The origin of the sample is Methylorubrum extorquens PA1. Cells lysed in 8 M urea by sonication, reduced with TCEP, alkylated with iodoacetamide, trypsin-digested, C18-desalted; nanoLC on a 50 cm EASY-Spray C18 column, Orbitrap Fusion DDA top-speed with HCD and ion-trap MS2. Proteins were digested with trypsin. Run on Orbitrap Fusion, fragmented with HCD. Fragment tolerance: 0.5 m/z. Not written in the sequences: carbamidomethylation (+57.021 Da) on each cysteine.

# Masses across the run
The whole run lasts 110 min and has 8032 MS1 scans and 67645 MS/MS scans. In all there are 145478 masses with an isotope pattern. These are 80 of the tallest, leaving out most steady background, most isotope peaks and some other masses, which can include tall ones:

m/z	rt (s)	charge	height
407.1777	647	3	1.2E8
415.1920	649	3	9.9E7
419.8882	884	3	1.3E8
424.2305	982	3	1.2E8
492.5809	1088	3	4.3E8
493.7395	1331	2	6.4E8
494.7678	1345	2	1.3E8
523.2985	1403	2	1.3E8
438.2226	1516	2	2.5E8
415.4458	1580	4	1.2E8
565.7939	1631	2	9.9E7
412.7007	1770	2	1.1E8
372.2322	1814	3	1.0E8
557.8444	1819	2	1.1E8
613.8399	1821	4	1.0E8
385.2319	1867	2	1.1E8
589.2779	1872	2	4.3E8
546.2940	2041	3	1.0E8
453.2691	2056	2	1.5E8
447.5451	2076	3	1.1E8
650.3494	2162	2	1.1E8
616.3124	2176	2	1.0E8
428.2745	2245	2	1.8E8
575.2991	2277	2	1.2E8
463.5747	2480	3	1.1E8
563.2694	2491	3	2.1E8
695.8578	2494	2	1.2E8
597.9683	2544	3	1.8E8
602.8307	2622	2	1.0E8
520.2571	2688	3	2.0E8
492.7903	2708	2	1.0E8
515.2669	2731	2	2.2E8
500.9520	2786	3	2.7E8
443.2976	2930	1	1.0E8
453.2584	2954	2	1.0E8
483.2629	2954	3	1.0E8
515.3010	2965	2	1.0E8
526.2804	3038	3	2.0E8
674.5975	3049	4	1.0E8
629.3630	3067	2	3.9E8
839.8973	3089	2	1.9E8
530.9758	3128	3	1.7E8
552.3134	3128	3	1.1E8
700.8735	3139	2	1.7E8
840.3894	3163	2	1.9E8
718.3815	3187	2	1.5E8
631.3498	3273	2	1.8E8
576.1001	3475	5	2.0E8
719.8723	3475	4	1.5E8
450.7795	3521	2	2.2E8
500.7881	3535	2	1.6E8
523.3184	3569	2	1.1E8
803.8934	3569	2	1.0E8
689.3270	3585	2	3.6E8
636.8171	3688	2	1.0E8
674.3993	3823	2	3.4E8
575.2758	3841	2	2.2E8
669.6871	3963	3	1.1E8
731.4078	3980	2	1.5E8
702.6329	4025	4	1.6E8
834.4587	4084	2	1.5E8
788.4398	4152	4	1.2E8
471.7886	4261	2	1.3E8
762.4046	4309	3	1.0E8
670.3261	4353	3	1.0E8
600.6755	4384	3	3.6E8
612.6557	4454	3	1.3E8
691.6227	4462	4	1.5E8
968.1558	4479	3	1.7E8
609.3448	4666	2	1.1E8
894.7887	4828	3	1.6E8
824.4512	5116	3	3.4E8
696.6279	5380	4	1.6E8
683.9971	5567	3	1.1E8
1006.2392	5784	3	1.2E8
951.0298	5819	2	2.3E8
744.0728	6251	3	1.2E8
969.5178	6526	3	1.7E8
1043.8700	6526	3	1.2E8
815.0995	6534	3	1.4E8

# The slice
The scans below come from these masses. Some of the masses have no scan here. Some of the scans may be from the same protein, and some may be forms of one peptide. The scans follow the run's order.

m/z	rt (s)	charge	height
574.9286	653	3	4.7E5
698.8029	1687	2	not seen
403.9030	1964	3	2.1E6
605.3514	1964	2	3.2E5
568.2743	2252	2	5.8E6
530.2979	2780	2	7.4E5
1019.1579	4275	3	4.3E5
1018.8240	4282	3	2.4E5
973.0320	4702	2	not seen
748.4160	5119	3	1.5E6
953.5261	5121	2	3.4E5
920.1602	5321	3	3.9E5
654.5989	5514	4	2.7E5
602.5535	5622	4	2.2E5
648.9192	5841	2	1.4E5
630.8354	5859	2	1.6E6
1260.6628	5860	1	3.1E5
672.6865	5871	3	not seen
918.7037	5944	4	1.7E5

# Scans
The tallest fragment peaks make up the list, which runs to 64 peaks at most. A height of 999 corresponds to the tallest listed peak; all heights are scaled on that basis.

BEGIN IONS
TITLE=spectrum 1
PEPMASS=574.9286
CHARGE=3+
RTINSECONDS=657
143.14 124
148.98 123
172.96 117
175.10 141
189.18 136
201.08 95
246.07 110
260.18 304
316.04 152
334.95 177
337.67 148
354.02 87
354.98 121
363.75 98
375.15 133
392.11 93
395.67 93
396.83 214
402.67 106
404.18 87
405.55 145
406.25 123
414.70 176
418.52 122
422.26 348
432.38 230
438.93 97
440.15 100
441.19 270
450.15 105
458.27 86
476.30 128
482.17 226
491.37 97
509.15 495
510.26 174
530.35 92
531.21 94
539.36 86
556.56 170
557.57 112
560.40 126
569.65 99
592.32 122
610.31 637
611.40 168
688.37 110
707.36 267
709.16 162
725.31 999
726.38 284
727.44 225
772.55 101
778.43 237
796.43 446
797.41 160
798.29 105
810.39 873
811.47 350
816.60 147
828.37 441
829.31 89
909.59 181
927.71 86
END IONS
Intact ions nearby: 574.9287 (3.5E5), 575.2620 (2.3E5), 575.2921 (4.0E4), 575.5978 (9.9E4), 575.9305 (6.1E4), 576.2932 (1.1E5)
Rank 1: STAAHSTATVADTSSCR
P(correct): 0.99
Source protein: Heparinase II/III family protein (KEC54_14505, A0AAX3W8S6, Methylorubrum extorquens)
Labelled peaks: 175.10 y1, 189.18 b2, 260.18 b3, 404.18 y3-H2O, 414.70 b9^2+, 422.26 y3, 509.15 y4, 510.26 y4 isotope, 592.32 y5-H2O, 610.31 y5, 611.40 y5 isotope, 707.36 y6-H2O, 725.31 y6, 726.38 y6 isotope, 796.43 y7, 797.41 y7 isotope, 828.37 b9, 829.31 b9 isotope

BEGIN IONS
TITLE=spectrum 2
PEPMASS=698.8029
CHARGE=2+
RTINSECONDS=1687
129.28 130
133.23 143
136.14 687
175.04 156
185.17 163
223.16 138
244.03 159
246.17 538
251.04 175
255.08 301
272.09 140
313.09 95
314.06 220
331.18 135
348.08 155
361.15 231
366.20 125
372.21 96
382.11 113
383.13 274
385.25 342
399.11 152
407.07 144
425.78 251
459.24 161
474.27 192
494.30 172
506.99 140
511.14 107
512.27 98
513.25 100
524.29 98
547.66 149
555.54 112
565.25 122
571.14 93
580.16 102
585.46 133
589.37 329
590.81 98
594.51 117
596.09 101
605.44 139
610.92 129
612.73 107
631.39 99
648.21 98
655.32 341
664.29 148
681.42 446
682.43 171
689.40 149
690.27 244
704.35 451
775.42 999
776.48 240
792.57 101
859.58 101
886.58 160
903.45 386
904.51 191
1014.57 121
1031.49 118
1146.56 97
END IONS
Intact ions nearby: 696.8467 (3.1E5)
Rank 1: YSDQQADDLDAR
P(correct): 0.99
Source protein: Glycosyltransferase family 2 protein (KEC54_01485, A0AAX3WIK0, Methylorubrum extorquens)
Labelled peaks: 175.04 y1, 223.16 a2, 246.17 y2, 251.04 b2, 348.08 b3-H2O, 361.15 y3, 366.20 b3, 474.27 y4, 494.30 b4, 589.37 y5, 704.35 y6, 775.42 y7, 776.48 y7 isotope, 903.45 y8, 904.51 y8 isotope, 1031.49 y9, 1146.56 y10

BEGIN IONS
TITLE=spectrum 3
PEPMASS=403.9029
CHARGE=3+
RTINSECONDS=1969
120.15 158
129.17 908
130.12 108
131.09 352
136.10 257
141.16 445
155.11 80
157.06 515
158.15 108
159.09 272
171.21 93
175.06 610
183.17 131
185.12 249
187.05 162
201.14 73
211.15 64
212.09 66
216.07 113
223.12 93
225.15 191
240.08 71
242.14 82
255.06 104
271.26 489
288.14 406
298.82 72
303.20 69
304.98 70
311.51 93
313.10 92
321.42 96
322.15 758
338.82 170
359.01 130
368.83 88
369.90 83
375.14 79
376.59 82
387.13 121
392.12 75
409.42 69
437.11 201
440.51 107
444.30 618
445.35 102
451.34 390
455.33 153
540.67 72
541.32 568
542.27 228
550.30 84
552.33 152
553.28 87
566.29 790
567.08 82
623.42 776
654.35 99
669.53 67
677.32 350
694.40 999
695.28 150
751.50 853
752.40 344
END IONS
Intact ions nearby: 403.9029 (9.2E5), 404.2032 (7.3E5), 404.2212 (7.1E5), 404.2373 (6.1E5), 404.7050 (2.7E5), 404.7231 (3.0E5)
Rank 1: ADGSKPLPGVLR
P(correct): 0.99
Source protein: Putative metallo-beta-lactamase family protein (TK0001_3730, A0A2N9ASS6, Methylorubrum extorquens)
Labelled peaks: 157.06 y1-H2O, 159.09 a2, 175.06 y1, 187.05 b2, 216.07 a3, 288.14 y2, 303.20 a4, 313.10 b4-H2O, 387.13 y3, 440.51 y8^2+, 444.30 y4, 445.35 y4 isotope, 541.32 y5, 542.27 y5 isotope, 654.35 y6, 669.53 b7, 751.50 y7, 752.40 y7 isotope

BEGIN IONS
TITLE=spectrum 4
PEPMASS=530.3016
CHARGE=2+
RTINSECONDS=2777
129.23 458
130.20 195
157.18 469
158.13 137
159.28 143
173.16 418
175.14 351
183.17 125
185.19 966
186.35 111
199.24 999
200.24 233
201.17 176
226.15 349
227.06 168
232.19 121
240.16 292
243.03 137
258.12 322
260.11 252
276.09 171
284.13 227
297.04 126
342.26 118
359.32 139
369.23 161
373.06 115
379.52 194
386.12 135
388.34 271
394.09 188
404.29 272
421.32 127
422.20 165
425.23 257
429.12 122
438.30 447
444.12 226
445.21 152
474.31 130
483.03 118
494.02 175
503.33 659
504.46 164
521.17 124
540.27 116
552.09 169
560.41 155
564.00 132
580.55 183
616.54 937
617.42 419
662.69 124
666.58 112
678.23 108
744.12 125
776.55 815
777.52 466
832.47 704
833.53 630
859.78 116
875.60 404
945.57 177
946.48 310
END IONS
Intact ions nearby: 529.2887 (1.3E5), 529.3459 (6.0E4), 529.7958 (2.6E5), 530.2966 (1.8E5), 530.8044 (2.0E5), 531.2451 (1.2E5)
Rank 1: IAVCLVQTR
P(correct): 0.99
Source protein: 3-deoxy-D-manno-octulosonic acid transferase (KEC54_16540, A0AAX3W9H7, Methylorubrum extorquens)
Labelled peaks: 157.18 a2 or y1-H2O, 175.14 y1, 185.19 b2, 276.09 y2, 284.13 b3, 404.29 y3, 438.30 y7^2+, 444.12 b4, 503.33 y4, 504.46 y4 isotope, 616.54 y5, 617.42 y5 isotope, 776.55 y6, 777.52 y6 isotope, 875.60 y7, 946.48 y8

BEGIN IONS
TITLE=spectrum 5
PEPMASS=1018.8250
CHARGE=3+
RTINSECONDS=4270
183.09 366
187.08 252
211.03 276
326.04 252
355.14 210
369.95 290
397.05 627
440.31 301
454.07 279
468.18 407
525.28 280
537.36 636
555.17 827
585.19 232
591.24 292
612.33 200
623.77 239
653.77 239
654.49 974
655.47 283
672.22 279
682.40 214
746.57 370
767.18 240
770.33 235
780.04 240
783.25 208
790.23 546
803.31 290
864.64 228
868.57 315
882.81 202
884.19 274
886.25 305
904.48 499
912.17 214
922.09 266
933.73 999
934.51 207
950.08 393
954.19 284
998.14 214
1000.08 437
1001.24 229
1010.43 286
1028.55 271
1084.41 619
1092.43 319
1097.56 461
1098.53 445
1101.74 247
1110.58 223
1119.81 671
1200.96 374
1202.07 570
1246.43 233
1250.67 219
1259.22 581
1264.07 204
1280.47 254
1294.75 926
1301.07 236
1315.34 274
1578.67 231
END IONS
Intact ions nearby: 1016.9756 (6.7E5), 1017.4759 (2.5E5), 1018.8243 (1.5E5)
Rank 1: AGEPLADYADTAADDPATLVYTSGTTSRPK
P(correct): 0.90
Source protein: AMP-binding protein (KEC54_01480, A0AAX3WIE2, Methylorubrum extorquens)
Labelled peaks: 355.14 b4, 468.18 b5, 654.49 b7, 655.47 b7 isotope, 746.57 y7, 790.23 y15^2+, 864.64 b18-H2O^2+, 1084.41 y21^2+, 1097.56 y10, 1110.58 y22-H2O^2+, 1119.81 y22^2+, 1200.96 y23^2+, 1246.43 b13, 1578.67 y15

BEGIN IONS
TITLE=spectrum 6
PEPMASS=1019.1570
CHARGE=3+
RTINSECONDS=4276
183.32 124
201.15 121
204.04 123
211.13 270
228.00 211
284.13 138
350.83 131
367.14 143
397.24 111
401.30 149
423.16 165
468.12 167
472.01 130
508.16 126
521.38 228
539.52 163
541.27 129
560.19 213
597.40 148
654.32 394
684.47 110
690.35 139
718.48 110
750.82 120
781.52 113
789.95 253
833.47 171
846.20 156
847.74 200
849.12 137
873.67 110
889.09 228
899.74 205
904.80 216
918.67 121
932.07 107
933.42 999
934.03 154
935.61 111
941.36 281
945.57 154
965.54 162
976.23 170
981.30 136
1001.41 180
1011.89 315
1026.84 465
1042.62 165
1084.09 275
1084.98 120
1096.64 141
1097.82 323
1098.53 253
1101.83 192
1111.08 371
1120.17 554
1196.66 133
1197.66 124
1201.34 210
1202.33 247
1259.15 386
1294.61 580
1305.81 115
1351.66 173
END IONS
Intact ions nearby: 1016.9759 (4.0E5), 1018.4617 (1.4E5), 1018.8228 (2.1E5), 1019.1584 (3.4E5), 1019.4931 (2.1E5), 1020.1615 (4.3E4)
Rank 1: AGEPLADYADTAADDPATLVYTSGTTSRPK picked at isotope +1
P(correct): 0.80
Source protein: AMP-binding protein (KEC54_01480, A0AAX3WIE2, Methylorubrum extorquens), if the peptide is right
Labelled peaks: 654.32 b7, 789.95 y15^2+, 833.47 y8, 847.74 y16^2+, 873.67 b18^2+, 933.42 y27^3+, 976.23 y19^2+ or y28^3+, 1026.84 y20^2+, 1084.09 y21^2+, 1097.82 y10, 1196.66 y11, 1197.66 y11 isotope, 1201.34 y23^2+, 1294.61 y25^2+

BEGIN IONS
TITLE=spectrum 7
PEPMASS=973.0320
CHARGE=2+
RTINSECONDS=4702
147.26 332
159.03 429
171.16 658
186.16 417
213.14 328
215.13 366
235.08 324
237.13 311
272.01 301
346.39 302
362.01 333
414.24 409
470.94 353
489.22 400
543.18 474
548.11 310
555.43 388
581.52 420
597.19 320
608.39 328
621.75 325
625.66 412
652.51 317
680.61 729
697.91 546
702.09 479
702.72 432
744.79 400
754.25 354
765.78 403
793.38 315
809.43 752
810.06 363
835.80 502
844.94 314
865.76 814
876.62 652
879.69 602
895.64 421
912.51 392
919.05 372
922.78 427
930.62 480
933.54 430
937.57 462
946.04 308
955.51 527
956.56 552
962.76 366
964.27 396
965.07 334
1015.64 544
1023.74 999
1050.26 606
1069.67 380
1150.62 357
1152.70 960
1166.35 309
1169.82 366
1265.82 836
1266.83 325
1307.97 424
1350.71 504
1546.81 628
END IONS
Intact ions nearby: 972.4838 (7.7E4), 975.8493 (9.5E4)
Rank 1: TLIAGSHLEFPALGYVTR
P(correct): 0.99
Source protein: Putative metallo-beta-lactamase family protein (TK0001_3730, A0A2N9ASS6, Methylorubrum extorquens)
Labelled peaks: 215.13 b2, 680.61 b7, 702.09 y12^2+, 793.38 b8, 876.62 y8, 922.78 y17^2+ or b9, 964.27 precursor-H2O^2+, 1023.74 y9, 1069.67 b10, 1152.70 y10, 1265.82 y11, 1266.83 y11 isotope, 1350.71 b13, 1546.81 y14

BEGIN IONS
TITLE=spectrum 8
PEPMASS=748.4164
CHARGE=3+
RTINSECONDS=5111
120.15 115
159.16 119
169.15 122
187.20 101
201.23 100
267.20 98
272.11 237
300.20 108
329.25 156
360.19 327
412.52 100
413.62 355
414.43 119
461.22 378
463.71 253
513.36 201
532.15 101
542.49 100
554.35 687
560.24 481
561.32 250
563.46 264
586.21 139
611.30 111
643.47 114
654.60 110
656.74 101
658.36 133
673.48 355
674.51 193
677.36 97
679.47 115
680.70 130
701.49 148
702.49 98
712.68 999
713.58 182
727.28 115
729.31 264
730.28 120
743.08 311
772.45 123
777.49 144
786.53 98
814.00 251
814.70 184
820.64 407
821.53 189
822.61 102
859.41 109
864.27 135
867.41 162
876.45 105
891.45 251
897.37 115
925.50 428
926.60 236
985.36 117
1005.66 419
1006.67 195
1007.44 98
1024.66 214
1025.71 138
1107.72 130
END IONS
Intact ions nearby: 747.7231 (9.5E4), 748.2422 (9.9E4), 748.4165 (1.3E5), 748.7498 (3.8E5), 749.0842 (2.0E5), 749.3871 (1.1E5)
Rank 1: AGFRPEAPVVTLNAFLVTGAGR
P(correct): 0.99
Source protein: Putative metallo-beta-lactamase family protein (TK0001_3730, A0A2N9ASS6, Methylorubrum extorquens)
Labelled peaks: 120.15 immonium F, 360.19 y4, 413.62 b8^2+, 461.22 y5, 554.35 b11-H2O^2+, 560.24 y6, 563.46 b11^2+, 658.36 b6, 673.48 y7, 674.51 y7 isotope, 677.36 b13^2+, 712.68 b14^2+, 729.31 b7, 730.28 b7 isotope, 820.64 y8, 821.53 y8 isotope, 891.45 y9, 925.50 b9, 926.60 b9 isotope, 1005.66 y10, 1024.66 b10, 1025.71 b10 isotope

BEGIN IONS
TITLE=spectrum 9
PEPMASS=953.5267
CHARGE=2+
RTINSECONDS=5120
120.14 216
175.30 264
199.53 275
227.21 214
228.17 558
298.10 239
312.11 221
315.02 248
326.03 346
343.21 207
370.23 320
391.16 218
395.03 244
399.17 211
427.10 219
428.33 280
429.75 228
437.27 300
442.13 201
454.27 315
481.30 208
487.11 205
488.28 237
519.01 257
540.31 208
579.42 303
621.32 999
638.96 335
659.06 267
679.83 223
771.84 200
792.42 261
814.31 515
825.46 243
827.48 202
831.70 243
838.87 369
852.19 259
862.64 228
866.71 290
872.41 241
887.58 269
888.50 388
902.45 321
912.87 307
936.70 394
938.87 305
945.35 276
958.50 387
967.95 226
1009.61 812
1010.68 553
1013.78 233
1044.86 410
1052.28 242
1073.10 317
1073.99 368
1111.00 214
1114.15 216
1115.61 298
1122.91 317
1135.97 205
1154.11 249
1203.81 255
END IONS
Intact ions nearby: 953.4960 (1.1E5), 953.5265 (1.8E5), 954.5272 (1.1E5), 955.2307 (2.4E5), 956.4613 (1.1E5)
Rank 1: LIAEQGATIFAAVPSVYR
P(correct): 0.99
Source protein: AMP-binding protein (KEC54_01480, A0AAX3WIE2, Methylorubrum extorquens)
Labelled peaks: 120.14 immonium F, 175.30 y1, 227.21 b2, 298.10 b3, 437.27 y3, 621.32 y5, 862.64 y8, 1009.61 y9, 1010.68 y9 isotope, 1115.61 b11

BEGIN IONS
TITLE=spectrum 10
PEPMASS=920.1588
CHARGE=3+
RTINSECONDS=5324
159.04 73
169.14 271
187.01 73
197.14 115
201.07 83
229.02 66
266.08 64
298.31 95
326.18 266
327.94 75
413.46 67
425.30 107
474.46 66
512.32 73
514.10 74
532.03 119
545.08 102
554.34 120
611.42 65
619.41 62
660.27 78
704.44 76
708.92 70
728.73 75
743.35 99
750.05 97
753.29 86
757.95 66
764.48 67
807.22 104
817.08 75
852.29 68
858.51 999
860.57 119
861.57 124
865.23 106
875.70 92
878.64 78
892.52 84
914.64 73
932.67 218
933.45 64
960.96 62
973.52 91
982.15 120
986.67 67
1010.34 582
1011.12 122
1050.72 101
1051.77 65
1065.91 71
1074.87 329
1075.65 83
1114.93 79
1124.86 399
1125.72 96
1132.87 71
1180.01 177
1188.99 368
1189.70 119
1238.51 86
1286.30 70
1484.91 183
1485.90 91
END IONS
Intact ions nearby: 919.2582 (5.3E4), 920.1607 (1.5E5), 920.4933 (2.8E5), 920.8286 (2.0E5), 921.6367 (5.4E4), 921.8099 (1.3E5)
Rank 1: VSPVEVEGVLAGHPDIAEVGVTELSVR
P(correct): 0.90
Source protein: AMP-binding protein (KEC54_01480, A0AAX3WIE2, Methylorubrum extorquens)
Labelled peaks: 159.04 a2, 169.14 b2-H2O, 187.01 b2, 266.08 b3-H2O, 474.46 y4, 512.32 b5, 545.08 y10^2+, 611.42 b6, 704.44 y6, 743.35 y14^2+, 750.05 y22^3+, 858.51 y25^3+, 860.57 y8, 875.70 y17^2+, 1010.34 y20^2+, 1074.87 y21^2+, 1188.99 y23^2+, 1238.51 y24^2+, 1484.91 y14, 1485.90 y14 isotope

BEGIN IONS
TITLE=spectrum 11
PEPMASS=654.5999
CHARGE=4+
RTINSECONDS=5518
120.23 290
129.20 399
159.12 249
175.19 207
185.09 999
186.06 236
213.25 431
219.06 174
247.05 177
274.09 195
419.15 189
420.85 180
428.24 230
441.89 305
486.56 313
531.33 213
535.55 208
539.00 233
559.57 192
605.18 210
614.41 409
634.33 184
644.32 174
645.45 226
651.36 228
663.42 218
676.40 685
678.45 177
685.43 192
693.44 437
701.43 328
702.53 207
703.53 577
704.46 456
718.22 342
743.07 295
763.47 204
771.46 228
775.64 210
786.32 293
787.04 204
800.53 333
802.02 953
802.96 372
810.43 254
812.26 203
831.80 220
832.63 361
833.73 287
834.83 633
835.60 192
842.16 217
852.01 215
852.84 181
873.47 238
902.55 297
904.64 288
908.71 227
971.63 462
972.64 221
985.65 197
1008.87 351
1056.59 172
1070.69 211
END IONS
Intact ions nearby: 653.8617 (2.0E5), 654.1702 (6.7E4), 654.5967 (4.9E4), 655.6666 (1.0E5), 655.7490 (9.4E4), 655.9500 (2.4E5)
Rank 1: IVSGDKSLLMWTDVVHMPAIQFK
P(correct): 0.99
Source protein: Putative metallo-beta-lactamase family protein (TK0001_3730, A0A2N9ASS6, Methylorubrum extorquens)
Labelled peaks: 120.23 immonium F, 129.20 y1-H2O, 159.12 immonium W, 213.25 b2, 486.56 y8^2+, 535.55 y4, 693.44 y12^2+, 703.53 y6, 800.53 b8, 802.02 y21^3+, 834.83 y22^3+, 852.01 y14^2+, 908.71 y15^2+, 971.63 y8, 972.64 y8 isotope, 1008.87 y17^2+, 1070.69 y9

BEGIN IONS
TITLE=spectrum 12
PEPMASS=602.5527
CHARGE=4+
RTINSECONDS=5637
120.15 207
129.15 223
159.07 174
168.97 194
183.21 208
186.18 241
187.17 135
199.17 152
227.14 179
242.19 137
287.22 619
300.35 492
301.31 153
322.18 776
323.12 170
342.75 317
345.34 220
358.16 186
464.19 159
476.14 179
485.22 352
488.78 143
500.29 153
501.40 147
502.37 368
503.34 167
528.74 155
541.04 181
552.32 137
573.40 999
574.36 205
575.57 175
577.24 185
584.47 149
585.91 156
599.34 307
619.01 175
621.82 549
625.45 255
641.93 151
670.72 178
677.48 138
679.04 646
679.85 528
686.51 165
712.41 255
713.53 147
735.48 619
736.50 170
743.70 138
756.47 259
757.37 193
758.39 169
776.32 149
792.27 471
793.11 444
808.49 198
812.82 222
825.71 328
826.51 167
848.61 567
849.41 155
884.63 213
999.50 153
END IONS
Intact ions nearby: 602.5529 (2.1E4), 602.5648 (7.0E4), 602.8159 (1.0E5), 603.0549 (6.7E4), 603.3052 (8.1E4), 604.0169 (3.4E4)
Rank 1: unknown

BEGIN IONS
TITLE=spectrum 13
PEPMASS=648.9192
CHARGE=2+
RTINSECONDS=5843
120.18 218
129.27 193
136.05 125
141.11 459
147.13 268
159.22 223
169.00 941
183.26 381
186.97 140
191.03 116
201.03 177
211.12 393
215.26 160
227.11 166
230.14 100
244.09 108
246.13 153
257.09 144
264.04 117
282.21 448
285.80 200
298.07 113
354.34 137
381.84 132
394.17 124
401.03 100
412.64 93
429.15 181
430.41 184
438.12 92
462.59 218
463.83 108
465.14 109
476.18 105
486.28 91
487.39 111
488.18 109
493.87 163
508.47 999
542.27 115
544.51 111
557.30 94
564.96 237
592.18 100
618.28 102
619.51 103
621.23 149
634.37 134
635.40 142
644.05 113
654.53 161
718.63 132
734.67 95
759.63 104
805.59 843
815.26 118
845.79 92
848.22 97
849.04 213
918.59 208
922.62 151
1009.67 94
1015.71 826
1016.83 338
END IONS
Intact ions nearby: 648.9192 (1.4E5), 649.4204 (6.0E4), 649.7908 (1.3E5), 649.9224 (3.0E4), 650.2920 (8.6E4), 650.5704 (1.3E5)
Rank 1: APLPISVFIIVK
P(correct): 0.99
Source protein: Glycosyltransferase family 2 protein (KEC54_01485, A0AAX3WIK0, Methylorubrum extorquens)
Labelled peaks: 120.18 immonium F, 141.11 a2, 147.13 y1, 169.00 b2, 246.13 y2, 282.21 b3, 508.47 y9^2+, 564.96 y10^2+, 619.51 y5, 718.63 y6, 805.59 y7, 918.59 y8, 1015.71 y9, 1016.83 y9 isotope

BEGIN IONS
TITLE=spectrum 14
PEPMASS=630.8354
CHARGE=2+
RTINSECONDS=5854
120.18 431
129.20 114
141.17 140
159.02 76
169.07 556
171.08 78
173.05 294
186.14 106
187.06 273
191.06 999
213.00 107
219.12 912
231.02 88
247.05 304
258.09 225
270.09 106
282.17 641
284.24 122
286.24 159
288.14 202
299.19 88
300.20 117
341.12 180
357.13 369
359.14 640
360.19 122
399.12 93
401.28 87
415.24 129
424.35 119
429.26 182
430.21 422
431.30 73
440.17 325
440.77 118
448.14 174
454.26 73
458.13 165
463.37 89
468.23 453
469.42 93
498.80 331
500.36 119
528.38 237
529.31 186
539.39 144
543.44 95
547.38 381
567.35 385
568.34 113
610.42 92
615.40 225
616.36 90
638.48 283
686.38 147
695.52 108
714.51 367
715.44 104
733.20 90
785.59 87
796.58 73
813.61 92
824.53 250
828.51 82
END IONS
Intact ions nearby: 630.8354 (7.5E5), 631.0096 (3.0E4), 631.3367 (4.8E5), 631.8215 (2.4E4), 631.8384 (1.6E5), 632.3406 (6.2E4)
Rank 1: FVPALWVAGETA
P(correct): 0.99
Source protein: Putative metallo-beta-lactamase family protein (TK0001_3730, A0A2N9ASS6, Methylorubrum extorquens)
Labelled peaks: 159.02 immonium W, 191.06 y2, 219.12 a2, 247.05 b2, 415.24 b4, 448.14 y5, 500.36 a5, 528.38 b5, 547.38 y6, 714.51 b6, 715.44 b6 isotope, 796.58 b7-NH3, 813.61 b7, 828.51 y8-H2O

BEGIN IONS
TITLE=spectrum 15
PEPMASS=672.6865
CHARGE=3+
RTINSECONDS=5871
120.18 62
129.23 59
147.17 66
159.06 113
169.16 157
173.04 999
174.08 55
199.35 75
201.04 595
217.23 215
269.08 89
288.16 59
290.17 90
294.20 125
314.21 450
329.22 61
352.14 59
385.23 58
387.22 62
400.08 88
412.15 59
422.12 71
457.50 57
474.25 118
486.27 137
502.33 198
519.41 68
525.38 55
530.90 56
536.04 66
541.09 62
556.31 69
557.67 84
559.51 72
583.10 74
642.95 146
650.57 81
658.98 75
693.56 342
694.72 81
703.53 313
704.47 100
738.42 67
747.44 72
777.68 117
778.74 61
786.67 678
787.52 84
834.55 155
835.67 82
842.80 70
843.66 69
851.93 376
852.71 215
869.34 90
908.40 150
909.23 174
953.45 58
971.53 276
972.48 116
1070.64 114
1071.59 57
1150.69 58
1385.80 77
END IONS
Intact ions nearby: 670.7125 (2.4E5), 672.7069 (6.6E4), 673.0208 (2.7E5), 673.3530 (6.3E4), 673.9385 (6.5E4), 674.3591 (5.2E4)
Against scan 11, this peptide measures about 599.33 Da lighter. Shared peaks include that scan's y6, y8, y8^2+, y9, y12^2+, y14^2+ and y15^2+. Shifted by that mass: scan 11's b8 to 201.04 (b2 here).
Rank 1: SLLMWTDVVHMPAIQFK
P(correct): 0.99
Source protein: Putative metallo-beta-lactamase family protein (TK0001_3730, A0A2N9ASS6, Methylorubrum extorquens)
Labelled peaks: 120.18 immonium F, 147.17 y1, 159.06 immonium W, 173.04 a2, 201.04 b2, 294.20 y2, 314.21 b3, 422.12 y3, 486.27 y8^2+, 536.04 y9^2+, 642.95 y11^2+, 693.56 y12^2+, 703.53 y6, 704.47 y6 isotope, 786.67 y13^2+, 834.55 y7, 835.67 y7 isotope, 851.93 y14^2+, 908.40 y15^2+, 971.53 y8, 972.48 y8 isotope, 1070.64 y9, 1071.59 y9 isotope, 1385.80 y12

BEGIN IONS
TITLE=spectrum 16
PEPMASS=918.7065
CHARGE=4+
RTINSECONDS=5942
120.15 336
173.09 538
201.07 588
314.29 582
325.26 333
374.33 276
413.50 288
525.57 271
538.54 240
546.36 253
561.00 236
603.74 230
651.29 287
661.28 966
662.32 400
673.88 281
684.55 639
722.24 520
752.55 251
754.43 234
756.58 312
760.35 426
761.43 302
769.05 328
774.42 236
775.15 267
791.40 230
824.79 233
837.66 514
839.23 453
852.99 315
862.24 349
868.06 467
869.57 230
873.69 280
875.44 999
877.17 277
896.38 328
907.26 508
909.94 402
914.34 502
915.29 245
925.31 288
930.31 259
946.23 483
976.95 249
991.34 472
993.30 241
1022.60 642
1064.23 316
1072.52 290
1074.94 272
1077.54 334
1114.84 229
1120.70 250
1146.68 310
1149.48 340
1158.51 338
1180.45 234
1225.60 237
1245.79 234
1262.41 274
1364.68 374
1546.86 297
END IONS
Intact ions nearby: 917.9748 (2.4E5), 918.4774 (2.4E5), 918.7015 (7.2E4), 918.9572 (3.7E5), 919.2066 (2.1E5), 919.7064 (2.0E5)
Rank 1: SLLMWTDVVHMPAIQFKQPEAGVAFDVDGDQAR
P(correct): 0.90
Source protein: Putative metallo-beta-lactamase family protein (TK0001_3730, A0A2N9ASS6, Methylorubrum extorquens)
Labelled peaks: 120.15 immonium F, 173.09 a2, 201.07 b2, 314.29 b3, 374.33 y3, 546.36 y5, 661.28 y6, 662.32 y6 isotope, 760.35 y7, 837.66 y16^2+, 862.24 b15^2+, 875.44 y8, 914.34 precursor-H2O^4+, 1022.60 y9, 1180.45 y22^2+, 1245.79 y23^2+, 1546.86 y15

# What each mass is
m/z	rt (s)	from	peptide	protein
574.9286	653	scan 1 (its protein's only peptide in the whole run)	STAAHSTATVADTSSCR	Heparinase II/III family protein (A0AAX3W8S6) (rests on one peptide)
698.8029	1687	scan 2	YSDQQADDLDAR	Glycosyltransferase family 2 protein (A0AAX3WIK0)
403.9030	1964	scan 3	ADGSKPLPGVLR	Putative metallo-beta-lactamase family protein (A0A2N9ASS6)
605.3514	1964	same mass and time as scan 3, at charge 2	ADGSKPLPGVLR	Putative metallo-beta-lactamase family protein (A0A2N9ASS6)
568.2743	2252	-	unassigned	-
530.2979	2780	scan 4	IAVCLVQTR	3-deoxy-D-manno-octulosonic acid transferase (A0AAX3W9H7)
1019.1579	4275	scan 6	AGEPLADYADTAADDPATLVYTSGTTSRPK picked at isotope +1 (uncertain)	AMP-binding protein (A0AAX3WIE2), if the peptide is right
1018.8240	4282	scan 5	AGEPLADYADTAADDPATLVYTSGTTSRPK	AMP-binding protein (A0AAX3WIE2)
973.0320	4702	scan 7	TLIAGSHLEFPALGYVTR	Putative metallo-beta-lactamase family protein (A0A2N9ASS6)
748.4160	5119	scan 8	AGFRPEAPVVTLNAFLVTGAGR	Putative metallo-beta-lactamase family protein (A0A2N9ASS6)
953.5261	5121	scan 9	LIAEQGATIFAAVPSVYR	AMP-binding protein (A0AAX3WIE2)
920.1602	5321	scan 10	VSPVEVEGVLAGHPDIAEVGVTELSVR	AMP-binding protein (A0AAX3WIE2)
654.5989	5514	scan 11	IVSGDKSLLMWTDVVHMPAIQFK	Putative metallo-beta-lactamase family protein (A0A2N9ASS6)
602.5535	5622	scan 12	unassigned	-
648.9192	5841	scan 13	APLPISVFIIVK	Glycosyltransferase family 2 protein (A0AAX3WIK0)
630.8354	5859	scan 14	FVPALWVAGETA	Putative metallo-beta-lactamase family protein (A0A2N9ASS6)
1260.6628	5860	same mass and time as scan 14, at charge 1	FVPALWVAGETA	Putative metallo-beta-lactamase family protein (A0A2N9ASS6)
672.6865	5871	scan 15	SLLMWTDVVHMPAIQFK	Putative metallo-beta-lactamase family protein (A0A2N9ASS6)
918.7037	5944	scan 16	SLLMWTDVVHMPAIQFKQPEAGVAFDVDGDQAR	Putative metallo-beta-lactamase family protein (A0A2N9ASS6)

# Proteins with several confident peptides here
- Scans 2 and 13: 2 peptides of Glycosyltransferase family 2 protein (KEC54_01485, A0AAX3WIK0, Methylorubrum extorquens). These scans cover residues 2-13 and 186-197 of its 260 residues.
- Scans 3, 7, 8, 11, 14, 15 and 16: 7 peptides of Putative metallo-beta-lactamase family protein (TK0001_3730, A0A2N9ASS6, Methylorubrum extorquens). These scans cover residues 2-13, 50-71, 205-243, 258-275 and 282-293 of its 293 residues.
- Scans 5, 9 and 10: 3 peptides of AMP-binding protein (KEC54_01480, A0AAX3WIE2, Methylorubrum extorquens). These scans cover residues 148-177, 246-263 and 420-446 of its 510 residues. Scan 6 may belong here too.